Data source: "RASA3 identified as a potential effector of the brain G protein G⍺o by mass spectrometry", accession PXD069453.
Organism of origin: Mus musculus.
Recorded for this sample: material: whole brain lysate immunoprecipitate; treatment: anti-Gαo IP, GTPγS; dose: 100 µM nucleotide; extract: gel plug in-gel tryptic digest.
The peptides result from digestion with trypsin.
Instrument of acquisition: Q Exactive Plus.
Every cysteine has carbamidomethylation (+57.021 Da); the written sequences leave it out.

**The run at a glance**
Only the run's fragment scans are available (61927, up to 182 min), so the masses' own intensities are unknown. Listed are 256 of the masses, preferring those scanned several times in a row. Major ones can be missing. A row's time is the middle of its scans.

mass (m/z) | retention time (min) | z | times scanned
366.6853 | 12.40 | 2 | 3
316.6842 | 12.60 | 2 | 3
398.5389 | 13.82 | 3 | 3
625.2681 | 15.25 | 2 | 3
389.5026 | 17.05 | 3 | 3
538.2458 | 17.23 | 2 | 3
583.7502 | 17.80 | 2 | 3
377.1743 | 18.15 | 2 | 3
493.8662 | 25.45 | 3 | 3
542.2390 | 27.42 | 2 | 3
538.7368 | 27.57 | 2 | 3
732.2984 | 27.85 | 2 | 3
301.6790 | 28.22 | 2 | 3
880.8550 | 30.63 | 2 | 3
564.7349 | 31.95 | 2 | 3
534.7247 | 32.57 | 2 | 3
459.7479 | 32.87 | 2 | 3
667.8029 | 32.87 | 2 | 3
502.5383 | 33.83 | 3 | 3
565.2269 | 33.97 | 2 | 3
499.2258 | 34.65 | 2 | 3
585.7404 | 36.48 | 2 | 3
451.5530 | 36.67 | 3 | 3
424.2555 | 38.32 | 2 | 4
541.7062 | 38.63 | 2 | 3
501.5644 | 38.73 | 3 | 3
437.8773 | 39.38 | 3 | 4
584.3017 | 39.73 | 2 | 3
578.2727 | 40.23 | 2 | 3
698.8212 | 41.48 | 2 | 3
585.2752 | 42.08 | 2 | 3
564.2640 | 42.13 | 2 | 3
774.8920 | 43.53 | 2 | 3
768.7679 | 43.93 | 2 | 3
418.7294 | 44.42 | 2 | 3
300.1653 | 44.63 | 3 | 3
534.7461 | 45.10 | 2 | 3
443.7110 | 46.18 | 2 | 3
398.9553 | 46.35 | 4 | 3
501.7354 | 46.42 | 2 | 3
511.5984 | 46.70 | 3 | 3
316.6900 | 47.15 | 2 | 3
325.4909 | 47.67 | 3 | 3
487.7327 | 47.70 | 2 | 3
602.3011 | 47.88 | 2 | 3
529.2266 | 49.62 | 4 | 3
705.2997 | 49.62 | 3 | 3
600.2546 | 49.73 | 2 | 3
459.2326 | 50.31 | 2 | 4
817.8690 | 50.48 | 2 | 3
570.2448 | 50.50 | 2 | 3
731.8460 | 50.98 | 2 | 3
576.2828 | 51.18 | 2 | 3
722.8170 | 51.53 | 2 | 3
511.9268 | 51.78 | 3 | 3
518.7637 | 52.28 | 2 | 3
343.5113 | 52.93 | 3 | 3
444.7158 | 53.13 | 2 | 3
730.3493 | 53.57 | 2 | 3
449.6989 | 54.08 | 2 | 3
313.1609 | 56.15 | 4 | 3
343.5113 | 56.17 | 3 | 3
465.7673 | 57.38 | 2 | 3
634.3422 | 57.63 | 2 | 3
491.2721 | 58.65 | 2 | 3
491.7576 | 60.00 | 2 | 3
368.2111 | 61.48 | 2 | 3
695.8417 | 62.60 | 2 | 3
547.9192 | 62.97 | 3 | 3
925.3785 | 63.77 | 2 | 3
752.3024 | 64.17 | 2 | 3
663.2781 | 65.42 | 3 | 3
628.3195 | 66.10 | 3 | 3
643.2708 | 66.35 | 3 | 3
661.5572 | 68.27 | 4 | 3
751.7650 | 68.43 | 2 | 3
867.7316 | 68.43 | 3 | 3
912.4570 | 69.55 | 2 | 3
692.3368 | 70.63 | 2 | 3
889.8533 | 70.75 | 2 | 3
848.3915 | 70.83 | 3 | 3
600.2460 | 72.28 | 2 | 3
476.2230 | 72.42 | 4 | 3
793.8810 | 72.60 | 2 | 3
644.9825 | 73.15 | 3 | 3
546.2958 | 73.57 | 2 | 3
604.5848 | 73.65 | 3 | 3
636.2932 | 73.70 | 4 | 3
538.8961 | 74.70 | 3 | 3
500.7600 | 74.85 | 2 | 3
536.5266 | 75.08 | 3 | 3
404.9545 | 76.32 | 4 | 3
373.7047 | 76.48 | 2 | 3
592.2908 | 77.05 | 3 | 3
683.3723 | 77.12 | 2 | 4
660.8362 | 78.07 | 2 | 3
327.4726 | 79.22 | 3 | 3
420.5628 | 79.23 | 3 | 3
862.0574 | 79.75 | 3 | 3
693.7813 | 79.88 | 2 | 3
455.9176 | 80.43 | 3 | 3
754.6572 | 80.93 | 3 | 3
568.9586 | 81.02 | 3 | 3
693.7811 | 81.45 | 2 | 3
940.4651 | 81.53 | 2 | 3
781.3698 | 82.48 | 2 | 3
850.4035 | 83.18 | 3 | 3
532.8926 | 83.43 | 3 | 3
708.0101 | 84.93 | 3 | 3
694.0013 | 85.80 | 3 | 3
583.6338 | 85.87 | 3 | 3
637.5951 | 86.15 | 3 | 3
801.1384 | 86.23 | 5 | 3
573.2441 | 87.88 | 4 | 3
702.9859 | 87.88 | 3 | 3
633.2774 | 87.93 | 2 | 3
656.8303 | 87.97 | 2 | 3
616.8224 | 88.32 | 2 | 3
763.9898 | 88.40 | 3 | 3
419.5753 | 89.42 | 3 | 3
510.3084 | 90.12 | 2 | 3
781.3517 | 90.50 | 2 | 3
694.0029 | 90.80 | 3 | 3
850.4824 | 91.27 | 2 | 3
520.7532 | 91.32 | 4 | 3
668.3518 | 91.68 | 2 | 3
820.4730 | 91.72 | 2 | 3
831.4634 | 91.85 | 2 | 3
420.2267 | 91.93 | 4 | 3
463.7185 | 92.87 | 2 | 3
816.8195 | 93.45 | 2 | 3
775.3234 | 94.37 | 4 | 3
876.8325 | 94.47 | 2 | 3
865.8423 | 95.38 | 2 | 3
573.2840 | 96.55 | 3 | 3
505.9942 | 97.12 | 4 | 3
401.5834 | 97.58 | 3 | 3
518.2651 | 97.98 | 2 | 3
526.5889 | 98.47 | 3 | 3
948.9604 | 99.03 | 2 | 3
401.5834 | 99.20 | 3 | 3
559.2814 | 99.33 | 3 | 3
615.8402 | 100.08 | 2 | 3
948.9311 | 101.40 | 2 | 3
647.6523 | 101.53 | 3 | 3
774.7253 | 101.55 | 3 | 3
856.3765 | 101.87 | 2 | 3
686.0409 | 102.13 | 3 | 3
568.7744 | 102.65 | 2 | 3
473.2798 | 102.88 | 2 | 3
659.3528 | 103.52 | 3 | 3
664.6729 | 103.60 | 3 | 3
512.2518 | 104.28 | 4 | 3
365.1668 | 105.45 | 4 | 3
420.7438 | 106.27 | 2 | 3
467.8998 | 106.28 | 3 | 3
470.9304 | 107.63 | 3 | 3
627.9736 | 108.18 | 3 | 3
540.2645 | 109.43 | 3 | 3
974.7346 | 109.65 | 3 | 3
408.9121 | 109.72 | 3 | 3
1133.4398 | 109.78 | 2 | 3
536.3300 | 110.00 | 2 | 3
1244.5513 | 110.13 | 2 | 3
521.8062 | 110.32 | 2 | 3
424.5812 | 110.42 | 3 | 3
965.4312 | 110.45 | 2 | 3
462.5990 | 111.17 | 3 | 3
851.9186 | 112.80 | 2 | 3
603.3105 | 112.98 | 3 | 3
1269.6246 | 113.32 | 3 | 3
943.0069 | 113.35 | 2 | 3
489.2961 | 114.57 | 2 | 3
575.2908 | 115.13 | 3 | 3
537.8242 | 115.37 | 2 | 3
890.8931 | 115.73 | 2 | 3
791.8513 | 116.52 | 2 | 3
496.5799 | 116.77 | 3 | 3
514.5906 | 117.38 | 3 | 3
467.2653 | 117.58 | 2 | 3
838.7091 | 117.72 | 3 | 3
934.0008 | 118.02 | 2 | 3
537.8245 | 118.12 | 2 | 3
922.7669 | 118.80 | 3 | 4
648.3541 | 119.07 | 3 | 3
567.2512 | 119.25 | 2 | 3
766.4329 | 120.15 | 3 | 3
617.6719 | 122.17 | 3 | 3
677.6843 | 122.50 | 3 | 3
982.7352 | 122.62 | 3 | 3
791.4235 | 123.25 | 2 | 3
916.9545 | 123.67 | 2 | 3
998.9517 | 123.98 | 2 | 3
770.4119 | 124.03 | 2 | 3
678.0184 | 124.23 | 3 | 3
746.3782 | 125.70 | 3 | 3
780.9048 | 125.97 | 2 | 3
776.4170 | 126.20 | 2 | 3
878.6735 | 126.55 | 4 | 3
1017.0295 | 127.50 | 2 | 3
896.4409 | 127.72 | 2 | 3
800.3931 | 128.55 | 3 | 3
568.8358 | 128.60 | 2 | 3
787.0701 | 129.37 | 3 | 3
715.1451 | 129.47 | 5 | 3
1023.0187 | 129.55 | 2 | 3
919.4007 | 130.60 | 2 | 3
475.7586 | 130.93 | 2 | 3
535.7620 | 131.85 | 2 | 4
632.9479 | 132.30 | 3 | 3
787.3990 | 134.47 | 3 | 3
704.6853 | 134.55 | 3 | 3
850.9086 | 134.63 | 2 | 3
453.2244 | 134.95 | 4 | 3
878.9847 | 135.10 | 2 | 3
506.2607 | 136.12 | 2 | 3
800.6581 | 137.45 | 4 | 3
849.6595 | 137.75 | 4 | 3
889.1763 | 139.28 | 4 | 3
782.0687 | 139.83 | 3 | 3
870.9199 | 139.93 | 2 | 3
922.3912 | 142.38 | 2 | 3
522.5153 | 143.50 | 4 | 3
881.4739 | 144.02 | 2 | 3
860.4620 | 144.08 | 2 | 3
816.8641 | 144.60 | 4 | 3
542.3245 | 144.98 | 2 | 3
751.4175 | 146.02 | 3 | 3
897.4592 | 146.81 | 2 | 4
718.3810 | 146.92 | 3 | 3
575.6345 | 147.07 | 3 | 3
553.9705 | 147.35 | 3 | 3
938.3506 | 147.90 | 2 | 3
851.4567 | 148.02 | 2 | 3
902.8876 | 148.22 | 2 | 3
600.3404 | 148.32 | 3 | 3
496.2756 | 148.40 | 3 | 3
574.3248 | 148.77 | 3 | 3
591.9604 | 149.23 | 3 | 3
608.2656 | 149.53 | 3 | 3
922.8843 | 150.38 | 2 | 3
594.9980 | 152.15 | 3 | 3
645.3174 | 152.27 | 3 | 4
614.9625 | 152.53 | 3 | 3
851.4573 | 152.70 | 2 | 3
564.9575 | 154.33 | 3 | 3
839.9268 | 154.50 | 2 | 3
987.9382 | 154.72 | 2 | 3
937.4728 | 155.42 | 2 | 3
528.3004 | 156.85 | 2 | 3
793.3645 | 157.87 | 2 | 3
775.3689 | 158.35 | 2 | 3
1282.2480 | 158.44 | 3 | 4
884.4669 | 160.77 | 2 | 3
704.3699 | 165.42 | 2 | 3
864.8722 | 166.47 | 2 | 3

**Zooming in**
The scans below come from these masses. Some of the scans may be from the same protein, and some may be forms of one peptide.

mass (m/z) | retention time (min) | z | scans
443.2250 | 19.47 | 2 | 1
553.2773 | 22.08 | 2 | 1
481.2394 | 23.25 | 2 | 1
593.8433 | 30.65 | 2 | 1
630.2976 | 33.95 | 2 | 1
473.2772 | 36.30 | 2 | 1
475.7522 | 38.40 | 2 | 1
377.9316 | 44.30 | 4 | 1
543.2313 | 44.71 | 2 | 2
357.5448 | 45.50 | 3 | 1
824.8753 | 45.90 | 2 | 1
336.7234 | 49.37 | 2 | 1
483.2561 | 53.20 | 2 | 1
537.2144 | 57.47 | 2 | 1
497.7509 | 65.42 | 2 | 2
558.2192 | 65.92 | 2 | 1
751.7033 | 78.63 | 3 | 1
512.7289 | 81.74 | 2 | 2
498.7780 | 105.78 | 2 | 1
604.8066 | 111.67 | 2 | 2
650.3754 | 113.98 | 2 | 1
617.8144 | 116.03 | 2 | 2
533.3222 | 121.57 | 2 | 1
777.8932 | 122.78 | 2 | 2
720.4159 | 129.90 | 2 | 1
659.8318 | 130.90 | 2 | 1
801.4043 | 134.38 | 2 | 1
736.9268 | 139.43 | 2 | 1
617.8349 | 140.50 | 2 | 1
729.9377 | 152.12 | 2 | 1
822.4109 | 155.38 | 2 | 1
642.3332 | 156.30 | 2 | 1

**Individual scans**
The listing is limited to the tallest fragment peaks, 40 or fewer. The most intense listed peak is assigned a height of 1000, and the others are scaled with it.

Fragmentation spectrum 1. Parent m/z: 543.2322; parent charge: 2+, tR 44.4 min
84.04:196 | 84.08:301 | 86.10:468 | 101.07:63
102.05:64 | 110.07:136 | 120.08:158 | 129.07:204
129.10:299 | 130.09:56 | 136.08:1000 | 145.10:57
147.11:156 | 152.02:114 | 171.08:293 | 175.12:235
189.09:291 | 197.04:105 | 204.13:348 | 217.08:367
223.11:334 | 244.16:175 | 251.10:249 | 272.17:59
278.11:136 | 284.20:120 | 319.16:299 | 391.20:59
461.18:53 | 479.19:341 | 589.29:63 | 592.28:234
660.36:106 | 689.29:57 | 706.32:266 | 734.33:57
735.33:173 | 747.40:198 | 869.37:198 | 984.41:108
Interpreted peaks: y1 +K = 147.11, y2 +G = 204.13, y3 +N(deam) = 319.16, y4 +C = 479.19, y5 +L = 592.28, y6 +N = 706.32, y7 +Y = 869.37, y8 +D = 984.41, b2 +TD = 217.08, y1-18 = 129.10, y1-17 = 130.09, y4-18 = 461.18, y6-17 = 689.29, a2 = 189.09, internal-YN = 278.11, internal-YNL = 391.20, K-17 immonium = 84.08, L/I immonium = 86.10, Y immonium = 136.08
Putative peptide: TDYNLCN(deam)GK - 99%
Source protein: Calcium-dependent secretion activator 1 (Cadps, Q80TJ1)

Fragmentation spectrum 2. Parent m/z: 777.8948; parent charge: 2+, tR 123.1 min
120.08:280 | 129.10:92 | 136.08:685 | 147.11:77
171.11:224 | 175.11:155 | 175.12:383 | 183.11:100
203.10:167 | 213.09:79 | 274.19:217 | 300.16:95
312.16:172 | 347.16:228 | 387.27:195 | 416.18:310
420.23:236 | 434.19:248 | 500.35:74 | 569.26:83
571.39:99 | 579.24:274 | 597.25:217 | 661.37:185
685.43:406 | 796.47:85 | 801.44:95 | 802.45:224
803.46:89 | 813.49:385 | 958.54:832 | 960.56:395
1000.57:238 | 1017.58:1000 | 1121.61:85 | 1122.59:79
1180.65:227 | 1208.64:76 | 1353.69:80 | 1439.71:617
Interpreted peaks: no ion series assigned
Putative peptide: no reliable match

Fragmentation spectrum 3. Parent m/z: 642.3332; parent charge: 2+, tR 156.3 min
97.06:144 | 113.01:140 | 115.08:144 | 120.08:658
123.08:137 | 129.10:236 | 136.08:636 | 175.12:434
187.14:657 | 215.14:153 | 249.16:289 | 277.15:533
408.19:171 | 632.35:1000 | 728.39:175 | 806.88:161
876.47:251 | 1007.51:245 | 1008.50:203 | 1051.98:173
Interpreted peaks: y1 +R = 175.12, y5 = 632.35, y7 +ML = 876.47, y8 +M = 1007.51, b2 +LY = 277.15, b3 +M = 408.19, a2 = 249.16, F immonium = 120.08, Y immonium = 136.08
Putative peptide: LYMMLPVFNR - 90%
Source protein: WD repeat and FYVE domain-containing protein 3 (Wdfy3, Q6VNB8)

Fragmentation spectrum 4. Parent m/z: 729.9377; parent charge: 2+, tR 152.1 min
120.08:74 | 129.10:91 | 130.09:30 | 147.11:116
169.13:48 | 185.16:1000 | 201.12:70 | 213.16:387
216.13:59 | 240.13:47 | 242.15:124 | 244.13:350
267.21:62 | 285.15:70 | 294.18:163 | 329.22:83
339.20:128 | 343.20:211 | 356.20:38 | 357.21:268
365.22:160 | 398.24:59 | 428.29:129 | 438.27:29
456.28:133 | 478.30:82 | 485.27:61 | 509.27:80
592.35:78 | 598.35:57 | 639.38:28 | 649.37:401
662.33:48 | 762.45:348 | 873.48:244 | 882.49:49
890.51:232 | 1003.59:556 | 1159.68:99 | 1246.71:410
Interpreted peaks: y1 +K = 147.11, y2 +F = 294.18, y3 +A = 365.22, y4 +I = 478.30, y5 +N = 592.35, y6 +G = 649.37, y7 +L = 762.45, y8 +Q = 890.51, y9 +L = 1003.59, y11 +GV = 1159.68, y12 +S = 1246.71, b2 +VI = 213.16, b4 +SG = 357.21, b5 +V = 456.28, y1-18 = 129.10, y1-17 = 130.09, y8-17 = 873.48, b4-18 = 339.20, b5-18 = 438.27, a2 = 185.16, a4 = 329.22, a5 = 428.29, internal-IS = 201.12, internal-LQ = 242.15, internal-SGV = 244.13, internal-LGN = 285.15, internal-GVLQ = 398.24, F immonium = 120.08
Putative peptide: VISGVLQLGNIAFK - 99%
Source protein: Myosin-9 (Myh9, Q8VDD5)

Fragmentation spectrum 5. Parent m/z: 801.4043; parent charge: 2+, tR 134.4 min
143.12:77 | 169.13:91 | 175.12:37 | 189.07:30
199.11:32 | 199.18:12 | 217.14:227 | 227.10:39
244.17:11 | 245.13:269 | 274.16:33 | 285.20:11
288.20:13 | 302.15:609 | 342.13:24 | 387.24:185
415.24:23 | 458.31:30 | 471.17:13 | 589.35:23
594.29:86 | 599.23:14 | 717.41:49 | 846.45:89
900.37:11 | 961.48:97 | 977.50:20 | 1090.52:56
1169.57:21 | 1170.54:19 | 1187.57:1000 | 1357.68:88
Interpreted peaks: y1 +R = 175.12, y2 +L = 288.20, y4 +GL = 458.31, y5 +M = 589.35, y6 +Q = 717.41, y7 +E = 846.45, y8 +D = 961.48, y9 +E = 1090.52, y10 +P = 1187.57, y10^2+ = 594.29, y12 +GI = 1357.68, b2 +IM = 245.13, b3 +G = 302.15, b4 +I = 415.24, y10-18 = 1169.57, y10-17 = 1170.54, a2 = 217.14, a3 = 274.16, a4 = 387.24, internal-MG = 189.07, internal-PE-28 = 199.11, internal-PE = 227.10, internal-PED = 342.13, internal-PEDE = 471.17, internal-PEDEQ = 599.23
Putative peptide: IMGIPEDEQMGLLR - 99%
Source protein: Myosin-9 (Myh9, Q8VDD5)

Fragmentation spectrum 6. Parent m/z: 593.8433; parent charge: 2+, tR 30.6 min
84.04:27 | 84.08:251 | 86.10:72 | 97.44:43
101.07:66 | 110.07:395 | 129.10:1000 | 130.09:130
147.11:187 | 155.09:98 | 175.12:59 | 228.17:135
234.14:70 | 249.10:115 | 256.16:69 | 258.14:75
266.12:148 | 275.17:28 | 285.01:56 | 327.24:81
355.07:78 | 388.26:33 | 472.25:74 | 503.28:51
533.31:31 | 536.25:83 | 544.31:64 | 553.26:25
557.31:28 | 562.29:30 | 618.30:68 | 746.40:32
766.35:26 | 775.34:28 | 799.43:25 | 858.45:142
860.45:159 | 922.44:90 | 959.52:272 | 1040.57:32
Interpreted peaks: y1 +K = 147.11, y2 +Q = 275.17, y3 +I = 388.26, y4 +D = 503.28, y5 +D = 618.30, y6 +K = 746.40, y7 +N = 860.45, y8 +V = 959.52, y9^2+ +K = 544.31, b2 +VK = 228.17, b3 +V = 327.24, b7 = 799.43, b9 +IQ = 1040.57, y1-18 = 129.10, y1-17 = 130.09, y2-17 = 258.14, Q-17 immonium = 84.04, K-17 immonium = 84.08, L/I immonium = 86.10, Q immonium = 101.07
Putative peptide: VKVNKDDIQK - 99%
Source protein: Myosin-9 (Myh9, Q8VDD5)

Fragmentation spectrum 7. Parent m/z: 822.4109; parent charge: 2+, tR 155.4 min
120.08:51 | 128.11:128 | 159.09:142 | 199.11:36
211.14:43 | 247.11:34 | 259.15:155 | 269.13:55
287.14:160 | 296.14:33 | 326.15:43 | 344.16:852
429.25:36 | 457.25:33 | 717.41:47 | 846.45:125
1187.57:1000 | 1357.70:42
Interpreted peaks: y6 = 717.41, y7 +E = 846.45, y10 +PED = 1187.57, b2 +(ac)-IM = 287.14, b3 +G = 344.16, b4 +I = 457.25, b2-18 = 269.13, b3-18 = 326.15, a1 = 128.11, a2 = 259.15, a4 = 429.25, internal-IP = 211.14
Putative peptide: (ac)-IMGIPEDEQMGLLR - 40%
Source protein: Myosin-9 (Myh9, Q8VDD5), if the peptide is right

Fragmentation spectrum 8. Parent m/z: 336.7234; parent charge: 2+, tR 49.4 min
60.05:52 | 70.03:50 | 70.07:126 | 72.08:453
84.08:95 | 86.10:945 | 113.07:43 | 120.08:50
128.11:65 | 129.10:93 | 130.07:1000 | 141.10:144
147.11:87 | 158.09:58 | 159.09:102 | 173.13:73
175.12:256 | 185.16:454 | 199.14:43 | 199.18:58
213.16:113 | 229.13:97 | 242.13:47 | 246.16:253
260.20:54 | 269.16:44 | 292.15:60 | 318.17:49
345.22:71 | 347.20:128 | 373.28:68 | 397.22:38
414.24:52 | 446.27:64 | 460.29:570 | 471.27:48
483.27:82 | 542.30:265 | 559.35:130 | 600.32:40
Interpreted peaks: y1 +K = 147.11, y5 = 460.29, y6 +V = 559.35, b2 +LV = 213.16, y1-18 = 129.10, a2 = 185.16, V immonium = 72.08, K-17 immonium = 84.08, L/I immonium = 86.10
Putative peptide: LVAKGGK - 80%
Source protein: Large ribosomal subunit protein eL22 (Rpl22, P67984), if the peptide is right

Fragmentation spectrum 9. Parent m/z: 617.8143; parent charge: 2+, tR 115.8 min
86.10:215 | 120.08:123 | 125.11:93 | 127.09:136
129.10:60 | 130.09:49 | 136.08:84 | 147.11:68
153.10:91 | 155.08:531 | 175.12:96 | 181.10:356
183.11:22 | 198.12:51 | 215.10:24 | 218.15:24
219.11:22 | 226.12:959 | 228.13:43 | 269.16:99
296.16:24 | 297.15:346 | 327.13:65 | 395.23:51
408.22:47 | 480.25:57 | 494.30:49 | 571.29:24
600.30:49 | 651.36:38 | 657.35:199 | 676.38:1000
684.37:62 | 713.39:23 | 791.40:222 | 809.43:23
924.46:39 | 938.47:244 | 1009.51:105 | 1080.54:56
Interpreted peaks: y1 +R = 175.12, y4 +SFA = 480.25, y6 +PV = 676.38, y7 +D = 791.40, y8 +F = 938.47, y9 +A = 1009.51, y10 +A = 1080.54, b2 +(+26)-AG = 155.08, b3 +A = 226.12, b4 +A = 297.15, a2 = 127.09, a3 = 198.12, a4 = 269.16, internal-AF = 219.11, F immonium = 120.08
Putative peptide: (+26)-AGAAFDPVSFAR - 90%
Source protein: Synaptogyrin-3 (Syngr3, Q8R191)

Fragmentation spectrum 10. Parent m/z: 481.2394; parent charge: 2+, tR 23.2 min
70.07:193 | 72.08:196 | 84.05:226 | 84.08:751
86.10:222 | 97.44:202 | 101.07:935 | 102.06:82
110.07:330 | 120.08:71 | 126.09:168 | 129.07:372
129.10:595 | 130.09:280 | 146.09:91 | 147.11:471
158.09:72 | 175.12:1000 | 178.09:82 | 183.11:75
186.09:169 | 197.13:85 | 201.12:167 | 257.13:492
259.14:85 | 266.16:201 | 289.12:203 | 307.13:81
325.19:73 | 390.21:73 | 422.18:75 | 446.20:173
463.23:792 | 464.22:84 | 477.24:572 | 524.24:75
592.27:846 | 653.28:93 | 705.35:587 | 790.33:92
Interpreted peaks: y1 +R = 175.12, y3 +SQ = 390.21, y4 +S = 477.24, y5 +D = 592.27, y6 +L = 705.35, b2 +AG = 129.07, b3 +Q = 257.13, y1-17 = 158.09, a2 = 101.07, internal-GQ = 186.09, Q-17 immonium = 84.05, L/I immonium = 86.10
Putative peptide: AGQLDSSQR - 99%
Source protein: Neuron navigator 1 (Nav1, Q8CH77)

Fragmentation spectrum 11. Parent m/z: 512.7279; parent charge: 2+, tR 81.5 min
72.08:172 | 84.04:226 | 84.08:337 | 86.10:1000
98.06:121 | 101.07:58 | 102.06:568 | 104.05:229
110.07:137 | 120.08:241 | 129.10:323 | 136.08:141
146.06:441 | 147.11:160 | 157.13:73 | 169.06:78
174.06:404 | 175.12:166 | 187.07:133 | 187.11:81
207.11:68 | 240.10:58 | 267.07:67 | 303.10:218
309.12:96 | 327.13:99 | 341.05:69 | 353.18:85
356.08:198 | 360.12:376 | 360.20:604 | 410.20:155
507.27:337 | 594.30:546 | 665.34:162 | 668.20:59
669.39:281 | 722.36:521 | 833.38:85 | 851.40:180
Interpreted peaks: y1 +R = 175.12, y4 +GAG = 360.20, y5 +F = 507.27, y6 +S = 594.30, y7 +A = 665.34, y8 +G = 722.36, y9 +E = 851.40, b1 +(ac)-M = 174.06, b2 +E = 303.10, b3 +G = 360.12, y9-18 = 833.38, a1 = 146.06, internal-EG-18 = 169.06, internal-EG = 187.07, E-18 immonium = 84.04, E immonium = 102.06, M immonium = 104.05, F immonium = 120.08
Putative peptide: (ac)-MEGASFGAGR - 99%
Source protein: Synaptogyrin-3 (Syngr3, Q8R191)

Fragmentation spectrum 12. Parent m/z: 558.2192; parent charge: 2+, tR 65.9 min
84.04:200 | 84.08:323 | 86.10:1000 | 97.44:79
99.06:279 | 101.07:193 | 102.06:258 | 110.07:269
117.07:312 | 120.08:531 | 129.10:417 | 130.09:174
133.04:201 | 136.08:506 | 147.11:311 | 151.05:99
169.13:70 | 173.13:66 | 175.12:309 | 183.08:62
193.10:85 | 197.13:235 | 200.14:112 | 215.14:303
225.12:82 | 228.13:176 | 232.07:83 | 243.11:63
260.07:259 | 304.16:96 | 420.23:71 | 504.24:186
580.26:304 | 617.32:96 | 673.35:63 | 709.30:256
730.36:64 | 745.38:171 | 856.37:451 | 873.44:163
Interpreted peaks: y1 +K = 147.11, y3 +CI = 420.23, y4 +C = 580.26, y5 +E = 709.30, y6 +F = 856.37, b2 +(ac)-GC = 260.07, y1-18 = 129.10, y1-17 = 130.09, a2 = 232.07, E-18 immonium = 84.04, K-17 immonium = 84.08, L/I immonium = 86.10, E immonium = 102.06, F immonium = 120.08, C(cam) immonium = 133.04
Putative peptide: (ac)-GCFECCIK - 99%
Source protein: Neuronal membrane glycoprotein M6-a (Gpm6a, P35802) (or a close relative)

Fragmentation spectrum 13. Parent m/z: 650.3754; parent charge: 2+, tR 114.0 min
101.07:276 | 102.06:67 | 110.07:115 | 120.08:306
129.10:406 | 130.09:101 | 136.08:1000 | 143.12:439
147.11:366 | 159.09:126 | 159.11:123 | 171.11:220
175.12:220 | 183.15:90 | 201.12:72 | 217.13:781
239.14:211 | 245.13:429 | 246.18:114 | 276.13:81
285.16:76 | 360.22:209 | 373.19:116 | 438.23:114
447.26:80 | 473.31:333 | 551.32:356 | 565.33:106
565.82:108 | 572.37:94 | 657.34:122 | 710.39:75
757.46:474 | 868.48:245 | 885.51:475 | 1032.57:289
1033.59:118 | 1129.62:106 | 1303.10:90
Interpreted peaks: y1 +K = 147.11, y2 +V = 246.18, y3 +N = 360.22, y4 +L = 473.31, y5 +V = 572.37, y7 +NA = 757.46, y8 +Q = 885.51, y9 +F = 1032.57, y10 +P = 1129.62, y10^2+ = 565.33, b2 +AV = 171.11, b6 = 657.34, y1-18 = 129.10, y1-17 = 130.09, y8-17 = 868.48, a2 = 143.12, internal-PF-28 = 217.13, internal-PF = 245.13, internal-FQ = 276.13, internal-NAV = 285.16, internal-PFQ = 373.19, Q immonium = 101.07, F immonium = 120.08
Putative peptide: AVPFQNAVLNVK - 99%
Source protein: ADP-ribosylation factor-like protein 15 (Arl15, Q8BGR6)

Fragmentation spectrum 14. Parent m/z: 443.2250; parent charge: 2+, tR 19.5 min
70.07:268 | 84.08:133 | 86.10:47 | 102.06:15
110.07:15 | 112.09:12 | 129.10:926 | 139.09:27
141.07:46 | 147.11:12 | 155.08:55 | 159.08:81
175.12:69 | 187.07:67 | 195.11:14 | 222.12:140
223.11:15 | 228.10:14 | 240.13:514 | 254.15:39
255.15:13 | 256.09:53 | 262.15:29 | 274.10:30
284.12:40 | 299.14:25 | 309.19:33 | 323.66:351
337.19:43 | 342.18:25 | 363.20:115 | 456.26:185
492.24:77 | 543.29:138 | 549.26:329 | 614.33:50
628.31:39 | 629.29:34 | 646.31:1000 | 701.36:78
Interpreted peaks: y1 +R = 175.12, y2 +S = 262.15, y3 +T = 363.20, y4 +E = 492.24, y5 +G = 549.26, y6 +P = 646.31, y6^2+ = 323.66, b2 +(pyro)-QK = 240.13, b3 +P = 337.19, y6-18 = 628.31, y6-17 = 629.29, b2-18 = 222.12, b2-17 = 223.11, a3 = 309.19, internal-PG = 155.08, internal-PGE = 284.12, P immonium = 70.07, K-17 immonium = 84.08, E immonium = 102.06, R-17 immonium = 112.09
Putative peptide: (pyro)-QKPGETSR - 99%
Source protein: Activated RNA polymerase II transcriptional coactivator p15 (Sub1, P11031)
Probable co-eluting peptide: ADSASPSPR/2 at m/z 444.22, with b2 = 187.07, b3 = 274.10, y4 = 456.26, y5 = 543.29, y6 = 614.33, y7 = 701.36

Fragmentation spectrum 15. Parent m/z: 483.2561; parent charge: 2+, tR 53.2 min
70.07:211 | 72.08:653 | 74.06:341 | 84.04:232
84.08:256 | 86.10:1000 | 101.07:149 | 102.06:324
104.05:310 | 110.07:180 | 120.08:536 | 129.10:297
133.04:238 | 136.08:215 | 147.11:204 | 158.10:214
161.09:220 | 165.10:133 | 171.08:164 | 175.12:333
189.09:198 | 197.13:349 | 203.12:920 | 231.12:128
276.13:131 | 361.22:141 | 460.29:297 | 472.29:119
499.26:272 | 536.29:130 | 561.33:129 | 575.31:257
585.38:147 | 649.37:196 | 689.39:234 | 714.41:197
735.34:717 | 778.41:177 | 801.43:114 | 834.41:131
Interpreted peaks: y1 +K = 147.11, y4 +SHQ = 499.26, y1-18 = 129.10, a1 = 84.04, a2 = 197.13, K-17 immonium = 84.08, L/I immonium = 86.10, Q immonium = 101.07, E immonium = 102.06, H immonium = 110.07
Putative peptide: (pyro)-QLEISHQK - 55%
Source protein: Alpha-2-macroglobulin receptor-associated protein (Lrpap1, P55302), if the peptide is right
Probable co-eluting peptide: MVCDVVSR/2 at m/z 483.23, with y1 = 175.12, b2 = 231.12, y3 = 361.22, y4 = 460.29, y5 = 575.31, y6 = 735.34, y7 = 834.41

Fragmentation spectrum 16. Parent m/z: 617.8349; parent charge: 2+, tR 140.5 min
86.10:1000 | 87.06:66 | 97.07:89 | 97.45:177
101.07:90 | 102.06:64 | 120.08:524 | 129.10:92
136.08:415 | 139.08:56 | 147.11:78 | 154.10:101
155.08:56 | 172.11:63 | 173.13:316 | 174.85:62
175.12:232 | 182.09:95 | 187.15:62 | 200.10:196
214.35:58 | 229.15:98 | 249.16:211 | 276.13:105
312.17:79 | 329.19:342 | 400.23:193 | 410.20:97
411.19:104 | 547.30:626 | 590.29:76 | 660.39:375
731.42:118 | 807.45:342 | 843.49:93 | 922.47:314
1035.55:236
Interpreted peaks: y1 +R = 175.12, y3 +PG = 329.19, y4 +A = 400.23, y5 +F = 547.30, y6 +I = 660.39, y7 +F = 807.45, y8 +D = 922.47, y9 +L = 1035.55, b2 +QA = 200.10, y3-17 = 312.17, b2-18 = 182.09, b4-18 = 410.20, b4-17 = 411.19, a1 = 101.07, a2 = 172.11, internal-PG = 155.08, L/I immonium = 86.10, F immonium = 120.08
Putative peptide: QALDFIFAPGR - 99%
Source protein: Aspartate beta-hydroxylase domain-containing protein 2 (Asphd2, Q80VP9)

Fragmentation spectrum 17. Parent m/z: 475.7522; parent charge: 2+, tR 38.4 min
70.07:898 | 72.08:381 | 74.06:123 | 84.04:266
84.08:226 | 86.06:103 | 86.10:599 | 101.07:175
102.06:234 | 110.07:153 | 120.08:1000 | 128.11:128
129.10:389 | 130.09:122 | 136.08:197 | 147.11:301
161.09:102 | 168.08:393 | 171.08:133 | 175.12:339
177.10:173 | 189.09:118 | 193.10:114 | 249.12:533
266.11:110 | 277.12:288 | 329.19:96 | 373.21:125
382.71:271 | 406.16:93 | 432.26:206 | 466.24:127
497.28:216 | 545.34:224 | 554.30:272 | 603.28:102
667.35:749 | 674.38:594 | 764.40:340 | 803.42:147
Interpreted peaks: y1 +R = 175.12, y3 +KE = 432.26, y4 +I = 545.34, y5 +E = 674.38, y6 +E = 803.42, b2 +FE = 277.12, b3 +E = 406.16, a2 = 249.12, E-18 immonium = 84.04, K-17 immonium = 84.08, L/I immonium = 86.10, E immonium = 102.06, F immonium = 120.08
Putative peptide: FEEIKER - 99%
Source protein: Calcium-dependent secretion activator 1 (Cadps, Q80TJ1)

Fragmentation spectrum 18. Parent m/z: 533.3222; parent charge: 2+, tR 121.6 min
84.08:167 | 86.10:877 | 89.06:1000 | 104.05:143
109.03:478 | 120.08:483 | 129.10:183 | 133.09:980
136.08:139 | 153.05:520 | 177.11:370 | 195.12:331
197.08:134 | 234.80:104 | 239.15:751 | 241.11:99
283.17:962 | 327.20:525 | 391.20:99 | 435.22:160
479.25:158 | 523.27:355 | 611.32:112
Interpreted peaks: no ion series assigned
Putative peptide: unknown

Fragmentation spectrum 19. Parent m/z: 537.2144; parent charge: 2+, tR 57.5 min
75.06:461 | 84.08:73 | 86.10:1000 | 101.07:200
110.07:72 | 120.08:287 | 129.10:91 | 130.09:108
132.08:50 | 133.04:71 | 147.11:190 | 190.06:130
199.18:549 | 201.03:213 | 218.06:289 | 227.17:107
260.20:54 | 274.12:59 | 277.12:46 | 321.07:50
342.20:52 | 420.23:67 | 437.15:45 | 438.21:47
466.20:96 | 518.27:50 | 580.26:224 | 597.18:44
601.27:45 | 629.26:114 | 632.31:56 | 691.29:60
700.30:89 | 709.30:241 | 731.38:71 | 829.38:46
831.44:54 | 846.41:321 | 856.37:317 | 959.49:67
Relative to scan 12, this peptide measures about 42.01 Da lighter. Recurring here: that scan's y1, y3, y4, y5 and y6. Shifted by that mass: scan 12's b2 to 218.06.
Interpreted peaks: y1 +K = 147.11, y2 +I = 260.20, y3 +C = 420.23, y4 +C = 580.26, y5 +E = 709.30, y6 +F = 856.37, b2 +GC = 218.06, y1-18 = 129.10, y1-17 = 130.09, y5-18 = 691.29, a2 = 190.06, internal-FE = 277.12, internal-CC = 321.07, internal-CFE = 437.15, internal-CFEC = 597.18, K-17 immonium = 84.08, L/I immonium = 86.10, F immonium = 120.08, C(cam) immonium = 133.04
Putative peptide: GCFECCIK - 99%
Source protein: Neuronal membrane glycoprotein M6-a (Gpm6a, P35802) (or a close relative)
Probable co-eluting peptide: LIDVNHYAK/2 at m/z 536.79, with b2 = 227.17, b3 = 342.20, y4 = 518.27, y5 = 632.31, y6 = 731.38, y7 = 846.41, y8 = 959.49

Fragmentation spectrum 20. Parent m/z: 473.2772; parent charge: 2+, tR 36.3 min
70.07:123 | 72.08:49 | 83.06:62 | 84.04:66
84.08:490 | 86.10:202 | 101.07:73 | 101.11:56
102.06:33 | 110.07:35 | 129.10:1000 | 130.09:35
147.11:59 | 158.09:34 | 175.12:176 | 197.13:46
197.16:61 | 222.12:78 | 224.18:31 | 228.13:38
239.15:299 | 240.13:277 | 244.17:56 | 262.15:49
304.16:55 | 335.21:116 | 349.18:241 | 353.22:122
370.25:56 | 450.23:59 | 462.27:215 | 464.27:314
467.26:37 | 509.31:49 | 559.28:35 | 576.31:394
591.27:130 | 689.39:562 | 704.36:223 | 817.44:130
Interpreted peaks: y1 +R = 175.12, y2 +S = 262.15, y3 +S = 349.18, y4 +L = 462.27, y5 +N = 576.31, y6 +L = 689.39, b3 +QKL = 370.25, y1-17 = 158.09, y5-17 = 559.28, b2-18 = 239.15, b2-17 = 240.13, b3-17 = 353.22, b4-17 = 467.26, a1 = 101.07, precursor-18^2+ = 464.27, internal-LN = 228.13, Q-17 immonium = 84.04, K-17 immonium = 84.08, L/I immonium = 86.10, K immonium = 101.11
Putative peptide: QKLNLSSR - 90%
Source protein: Myosin-10 (Myh10, Q61879)

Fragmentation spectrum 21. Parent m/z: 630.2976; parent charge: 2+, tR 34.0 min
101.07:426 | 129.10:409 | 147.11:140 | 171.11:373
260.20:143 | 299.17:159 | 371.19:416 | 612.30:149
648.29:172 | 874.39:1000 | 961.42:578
Interpreted peaks: y6 = 648.29, y8 +PE = 874.39, y9 +S = 961.42, b2 +LG = 171.11, b3 +Q = 299.17, b6 +SPE = 612.30, Q immonium = 101.07
Putative peptide: LGQSPEGEEASR - 90%
Source protein: Calcium/calmodulin-dependent protein kinase type 1B (Pnck, Q9QYK9)

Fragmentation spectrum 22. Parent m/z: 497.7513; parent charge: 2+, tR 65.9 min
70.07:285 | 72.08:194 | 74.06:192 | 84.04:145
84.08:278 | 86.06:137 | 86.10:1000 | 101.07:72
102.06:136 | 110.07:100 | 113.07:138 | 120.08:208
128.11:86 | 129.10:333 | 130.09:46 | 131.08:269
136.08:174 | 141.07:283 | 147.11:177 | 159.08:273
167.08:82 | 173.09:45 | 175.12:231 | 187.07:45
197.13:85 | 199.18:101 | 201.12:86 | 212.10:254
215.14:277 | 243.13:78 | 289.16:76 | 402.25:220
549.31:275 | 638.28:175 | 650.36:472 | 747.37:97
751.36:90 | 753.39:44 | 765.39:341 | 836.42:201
Interpreted peaks: y1 +R = 175.12, y2 +N = 289.16, y3 +L = 402.25, y4 +F = 549.31, y5 +T = 650.36, y6 +D = 765.39, y7 +A = 836.42, b2 +GT = 159.08, y6-18 = 747.37, b2-18 = 141.07, b3-18 = 212.10, a2 = 131.08, internal-TA = 173.09, internal-AD = 187.07, T immonium = 74.06, L/I immonium = 86.10, F immonium = 120.08
Putative peptide: GTADTFLNR - 99%
Source protein: Phosphatidylserine lipase ABHD16A (Abhd16a, Q9Z1Q2)

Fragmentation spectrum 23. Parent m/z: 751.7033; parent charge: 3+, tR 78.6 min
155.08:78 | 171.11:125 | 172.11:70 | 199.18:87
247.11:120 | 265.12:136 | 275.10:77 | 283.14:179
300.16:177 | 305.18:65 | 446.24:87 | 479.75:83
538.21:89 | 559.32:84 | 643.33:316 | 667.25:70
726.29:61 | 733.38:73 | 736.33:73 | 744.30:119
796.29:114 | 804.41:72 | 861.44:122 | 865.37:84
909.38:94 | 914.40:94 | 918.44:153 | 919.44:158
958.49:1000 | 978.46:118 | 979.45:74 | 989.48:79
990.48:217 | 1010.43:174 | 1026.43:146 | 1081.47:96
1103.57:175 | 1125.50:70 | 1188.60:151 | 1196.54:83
Interpreted peaks: y4 = 446.24, y5 +L = 559.32, y8 +SSA = 804.41, y9 +G = 861.44, y10 +P = 958.49, y10^2+ = 479.75, b2 +VA = 171.11, b10 = 914.40, b13 +PGQ = 1196.54, internal-PGQ = 283.14
Putative peptide: VAPGPSSGCTPGQVPGSSALSSPR - 90%
Source protein: Neuron navigator 1 (Nav1, Q8CH77)

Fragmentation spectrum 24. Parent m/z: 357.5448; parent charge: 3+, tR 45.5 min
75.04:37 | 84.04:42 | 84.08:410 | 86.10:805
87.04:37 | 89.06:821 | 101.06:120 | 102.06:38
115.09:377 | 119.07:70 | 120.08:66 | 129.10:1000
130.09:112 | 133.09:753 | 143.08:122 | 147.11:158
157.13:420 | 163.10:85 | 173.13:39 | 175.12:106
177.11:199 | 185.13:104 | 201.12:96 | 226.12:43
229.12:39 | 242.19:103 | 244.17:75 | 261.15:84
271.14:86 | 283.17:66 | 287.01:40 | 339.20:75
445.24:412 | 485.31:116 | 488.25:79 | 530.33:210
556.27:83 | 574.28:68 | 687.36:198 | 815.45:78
Interpreted peaks: y1 +K = 147.11, y2 +N = 261.15, y4 +PS = 445.24, y5 +E = 574.28, y6 +L = 687.36, y7 +K = 815.45, b2 +AA = 143.08, y1-18 = 129.10, y1-17 = 130.09, y5-18 = 556.27, a2 = 115.09, E-18 immonium = 84.04, K-17 immonium = 84.08, L/I immonium = 86.10, E immonium = 102.06
Putative peptide: AALKLEPSNK - 99%
Source protein: Peptidyl-prolyl cis-trans isomerase FKBP8 (Fkbp8, O35465)

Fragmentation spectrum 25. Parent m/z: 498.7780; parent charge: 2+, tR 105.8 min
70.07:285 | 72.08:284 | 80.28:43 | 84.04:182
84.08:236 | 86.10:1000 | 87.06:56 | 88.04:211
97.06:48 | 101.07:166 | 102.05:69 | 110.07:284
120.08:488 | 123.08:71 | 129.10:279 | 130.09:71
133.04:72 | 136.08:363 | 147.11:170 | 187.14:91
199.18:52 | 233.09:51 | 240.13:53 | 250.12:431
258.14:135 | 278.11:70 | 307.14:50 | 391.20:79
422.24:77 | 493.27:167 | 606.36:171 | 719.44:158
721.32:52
Interpreted peaks: y1 +K = 147.11, y3 +FQ = 422.24, y4 +A = 493.27, y5 +L = 606.36, y6 +L = 719.44, b2 +NY = 278.11, y1-18 = 129.10, y1-17 = 130.09, y2-17 = 258.14, a1 = 87.06, a2 = 250.12, Q-17 immonium = 84.04, K-17 immonium = 84.08, L/I immonium = 86.10, Q immonium = 101.07, F immonium = 120.08, Y immonium = 136.08
Putative peptide: NYLLAFQK - 99%
Source protein: WD repeat and FYVE domain-containing protein 3 (Wdfy3, Q6VNB8)

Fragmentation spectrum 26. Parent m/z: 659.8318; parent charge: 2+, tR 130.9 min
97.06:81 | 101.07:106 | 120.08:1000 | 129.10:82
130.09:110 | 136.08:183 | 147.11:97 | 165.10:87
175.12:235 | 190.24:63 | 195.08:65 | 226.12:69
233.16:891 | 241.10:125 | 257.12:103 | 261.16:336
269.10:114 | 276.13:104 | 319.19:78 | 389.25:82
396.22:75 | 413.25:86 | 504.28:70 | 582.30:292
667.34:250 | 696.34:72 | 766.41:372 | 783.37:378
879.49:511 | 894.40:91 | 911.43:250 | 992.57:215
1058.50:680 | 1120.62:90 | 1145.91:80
Interpreted peaks: y1 +R = 175.12, y4 +PYF = 582.30, y5 +N = 696.34, y6 +S = 783.37, y7 +Q = 911.43, y8 +F = 1058.50, b2 +FI = 261.16, y7-17 = 894.40, a2 = 233.16, internal-FQ = 276.13, Q immonium = 101.07, F immonium = 120.08, Y immonium = 136.08
Putative peptide: FIFQSNPYFR - 99%
Source protein: Testis-specific Y-encoded-like protein 4 (Tspyl4, Q8VD63)

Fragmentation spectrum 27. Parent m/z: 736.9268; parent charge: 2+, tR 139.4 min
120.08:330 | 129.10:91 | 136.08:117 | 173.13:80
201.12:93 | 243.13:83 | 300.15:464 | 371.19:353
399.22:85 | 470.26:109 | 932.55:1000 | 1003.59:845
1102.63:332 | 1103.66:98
Interpreted peaks: y8 = 932.55, y9 +A = 1003.59, b3 +ADL = 300.15, b4 +A = 371.19, b5 +V = 470.26, internal-DLAV = 399.22, Y immonium = 136.08
Putative peptide: ADLAVAPLAITYVR - 90%
Source protein: Glutamate receptor ionotropic, kainate 2 (Grik2, P39087)

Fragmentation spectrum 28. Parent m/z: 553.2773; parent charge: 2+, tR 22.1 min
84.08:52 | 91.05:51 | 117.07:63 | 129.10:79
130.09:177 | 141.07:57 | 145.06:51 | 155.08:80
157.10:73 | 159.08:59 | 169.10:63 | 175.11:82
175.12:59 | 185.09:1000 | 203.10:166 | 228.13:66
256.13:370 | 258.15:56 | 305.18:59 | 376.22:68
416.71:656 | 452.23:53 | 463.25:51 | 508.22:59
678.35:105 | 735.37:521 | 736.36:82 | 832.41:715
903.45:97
Interpreted peaks: y3 +GTK = 305.18, y4 +A = 376.22, y5 +S = 463.25, y8 +GSA = 678.35, y9 +G = 735.37, y10 +P = 832.41, y10^2+ = 416.71, y11 +A = 903.45, y11^2+ = 452.23, b2 +TT = 203.10, y1-18 = 129.10, y1-17 = 130.09, b2-18 = 185.09, b3-18 = 256.13, a2 = 175.11, internal-SA-18 = 141.07, internal-PG = 155.08, internal-SA = 159.08, internal-AP = 169.10, K-17 immonium = 84.08
Putative peptide: TTAPGGSASAGTK - 99%
Source protein: Cytoskeleton-associated protein 5 (Ckap5, A2AGT5)

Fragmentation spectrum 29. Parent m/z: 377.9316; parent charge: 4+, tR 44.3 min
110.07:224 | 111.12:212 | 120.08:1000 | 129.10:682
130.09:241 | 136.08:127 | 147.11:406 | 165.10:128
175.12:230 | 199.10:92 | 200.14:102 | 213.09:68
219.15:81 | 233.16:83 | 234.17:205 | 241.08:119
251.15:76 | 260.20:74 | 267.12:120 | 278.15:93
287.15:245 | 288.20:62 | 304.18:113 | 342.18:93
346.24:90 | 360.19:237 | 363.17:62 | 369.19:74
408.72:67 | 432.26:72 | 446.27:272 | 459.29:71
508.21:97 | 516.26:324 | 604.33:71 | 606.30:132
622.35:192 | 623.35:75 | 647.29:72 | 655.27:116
Interpreted peaks: y1 +K = 147.11, y3 +AK = 346.24, y5 +EE = 604.33, b2 +FR = 304.18, b4 +PD = 516.26, b5 +M = 647.29, y1-18 = 129.10, y1-17 = 130.09, b2-17 = 287.15, internal-RPD = 369.19, F immonium = 120.08
Putative peptide: FRPDMEEEEAKK - 99%
Source protein: Proteasome subunit beta type-7 (Psmb7, P70195)

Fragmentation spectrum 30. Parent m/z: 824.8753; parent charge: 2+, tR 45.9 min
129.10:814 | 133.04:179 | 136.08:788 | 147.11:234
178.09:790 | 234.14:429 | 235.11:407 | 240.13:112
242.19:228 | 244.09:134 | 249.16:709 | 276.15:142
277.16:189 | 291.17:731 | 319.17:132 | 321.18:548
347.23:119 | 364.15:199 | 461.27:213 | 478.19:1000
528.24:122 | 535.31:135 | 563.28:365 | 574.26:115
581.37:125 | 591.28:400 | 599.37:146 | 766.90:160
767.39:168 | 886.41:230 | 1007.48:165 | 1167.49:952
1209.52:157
Interpreted peaks: no ion series assigned
Putative peptide: unidentified

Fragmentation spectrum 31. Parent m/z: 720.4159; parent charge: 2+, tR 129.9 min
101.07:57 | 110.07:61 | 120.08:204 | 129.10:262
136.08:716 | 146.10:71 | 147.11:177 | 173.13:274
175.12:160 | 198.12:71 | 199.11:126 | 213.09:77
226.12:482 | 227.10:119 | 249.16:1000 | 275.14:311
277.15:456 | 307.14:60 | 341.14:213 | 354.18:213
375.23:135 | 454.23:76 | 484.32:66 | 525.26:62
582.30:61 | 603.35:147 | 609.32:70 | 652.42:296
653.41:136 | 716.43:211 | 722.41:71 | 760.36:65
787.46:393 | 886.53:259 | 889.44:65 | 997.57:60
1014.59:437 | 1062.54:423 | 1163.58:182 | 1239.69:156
Interpreted peaks: y1 +R = 175.12, y3 +SL = 375.23, y5 +LD = 603.35, y6 +L = 716.43, y7 +A = 787.46, y8 +V = 886.53, y9 +Q = 1014.59, y11 +PQ = 1239.69, y9-17 = 997.57, a2 = 173.13, internal-PQQ = 354.18, Q immonium = 101.07
Putative peptide: TVPQQVALLDSLR - 99%
Source protein: WD repeat and FYVE domain-containing protein 3 (Wdfy3, Q6VNB8)
Probable co-eluting peptide: YITPDQLADLYK/2 at m/z 720.38, with y1 = 147.11, b2 = 277.15, y5 = 609.32, y6 = 722.41, y9 = 1062.54, y10 = 1163.58

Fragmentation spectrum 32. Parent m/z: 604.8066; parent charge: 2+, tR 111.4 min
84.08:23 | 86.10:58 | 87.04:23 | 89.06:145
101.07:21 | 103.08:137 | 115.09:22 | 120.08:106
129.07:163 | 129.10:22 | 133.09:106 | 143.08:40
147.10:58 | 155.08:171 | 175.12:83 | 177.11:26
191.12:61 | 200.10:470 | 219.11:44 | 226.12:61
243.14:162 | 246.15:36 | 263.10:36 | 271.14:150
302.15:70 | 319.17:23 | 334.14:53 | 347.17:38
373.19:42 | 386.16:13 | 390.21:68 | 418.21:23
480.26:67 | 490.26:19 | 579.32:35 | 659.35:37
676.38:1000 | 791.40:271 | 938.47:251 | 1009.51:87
Against scan 9, the neutral mass is about 26.02 Da lighter. Shared peaks include that scan's y1, y4, y6, y7, y8 and y9. Shifted by that mass: that scan's b2 to 129.07, b3 to 200.10, b4 to 271.14.
Interpreted peaks: y1 +R = 175.12, y2 +A = 246.15, y4 +SF = 480.26, y5 +V = 579.32, y6 +P = 676.38, y7 +D = 791.40, y8 +F = 938.47, y9 +A = 1009.51, b2 +AG = 129.07, b3 +A = 200.10, b4 +A = 271.14, b5 +F = 418.21, y6-17 = 659.35, a2 = 101.07, a4 = 243.14, a5 = 390.21, internal-AA-28 = 115.09, internal-AA = 143.08, internal-AF-28 = 191.12, internal-AF = 219.11, internal-FD = 263.10, internal-AFD = 334.14, internal-GAAF = 347.17, F immonium = 120.08
Putative peptide: AGAAFDPVSFAR - 99%
Source protein: Synaptogyrin-3 (Syngr3, Q8R191)

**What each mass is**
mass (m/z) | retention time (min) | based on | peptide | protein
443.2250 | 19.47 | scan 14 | (pyro)-QKPGETSR | Sub1
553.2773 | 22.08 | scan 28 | TTAPGGSASAGTK | Ckap5
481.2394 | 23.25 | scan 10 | AGQLDSSQR | Nav1
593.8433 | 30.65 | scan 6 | VKVNKDDIQK | Myh9
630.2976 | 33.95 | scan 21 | LGQSPEGEEASR | Pnck
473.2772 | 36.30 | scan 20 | QKLNLSSR | Myh10
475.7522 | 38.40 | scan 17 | FEEIKER | Cadps
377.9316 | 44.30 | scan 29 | FRPDMEEEEAKK | Psmb7
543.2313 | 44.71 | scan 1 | TDYNLCN(deam)GK | Cadps
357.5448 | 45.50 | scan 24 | AALKLEPSNK | Fkbp8
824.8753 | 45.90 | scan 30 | unknown | -
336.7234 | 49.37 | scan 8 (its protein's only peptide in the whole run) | LVAKGGK (uncertain) | Rpl22, if the peptide is right (rests on one peptide)
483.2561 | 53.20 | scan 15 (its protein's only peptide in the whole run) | (pyro)-QLEISHQK (uncertain) | Lrpap1, if the peptide is right (rests on one peptide)
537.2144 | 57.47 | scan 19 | GCFECCIK | Gpm6a (or a close relative)
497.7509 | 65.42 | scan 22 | GTADTFLNR | Abhd16a
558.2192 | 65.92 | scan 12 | (ac)-GCFECCIK | Gpm6a (or a close relative)
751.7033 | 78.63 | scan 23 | VAPGPSSGCTPGQVPGSSALSSPR | Nav1
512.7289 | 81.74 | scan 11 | (ac)-MEGASFGAGR | Syngr3
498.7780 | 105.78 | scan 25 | NYLLAFQK | Wdfy3
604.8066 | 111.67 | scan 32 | AGAAFDPVSFAR | Syngr3
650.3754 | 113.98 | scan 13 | AVPFQNAVLNVK | Arl15
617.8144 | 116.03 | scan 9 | (+26)-AGAAFDPVSFAR | Syngr3
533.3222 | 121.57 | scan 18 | unknown | -
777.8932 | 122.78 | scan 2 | unknown | -
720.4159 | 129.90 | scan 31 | TVPQQVALLDSLR | Wdfy3
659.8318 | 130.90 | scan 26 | FIFQSNPYFR | Tspyl4
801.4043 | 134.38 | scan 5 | IMGIPEDEQMGLLR | Myh9
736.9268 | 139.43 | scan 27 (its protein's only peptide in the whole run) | ADLAVAPLAITYVR | Grik2 (rests on one peptide)
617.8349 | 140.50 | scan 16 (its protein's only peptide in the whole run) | QALDFIFAPGR | Asphd2 (rests on one peptide)
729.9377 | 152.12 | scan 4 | VISGVLQLGNIAFK | Myh9
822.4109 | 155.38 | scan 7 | (ac)-IMGIPEDEQMGLLR (only a guess) | Myh9, if the peptide is right
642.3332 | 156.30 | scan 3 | LYMMLPVFNR | Wdfy3

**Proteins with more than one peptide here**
- Scans 1 and 17: 2 peptides of Calcium-dependent secretion activator 1 (Cadps, Q80TJ1). These scans cover residues 781-787 and 962-970 of its 1355 residues.
- Scans 3, 25 and 31: 3 peptides of WD repeat and FYVE domain-containing protein 3 (Wdfy3, Q6VNB8). These scans cover residues 51-60, 2109-2121 and 2620-2627 of its 3508 residues.
- Scans 4, 5 and 6: 3 peptides of Myosin-9 (Myh9, Q8VDD5). These scans cover residues 65-74 and 328-355 of its 1960 residues. Scan 7 may belong here too.
- Scans 9, 11 and 32: 2 peptides of Synaptogyrin-3 (Syngr3, Q8R191). These scans cover residues 1-22 of its 229 residues.
- Scans 10 and 23: 2 peptides of Neuron navigator 1 (Nav1, Q8CH77). These scans cover residues 928-936 and 1359-1382 of its 1875 residues.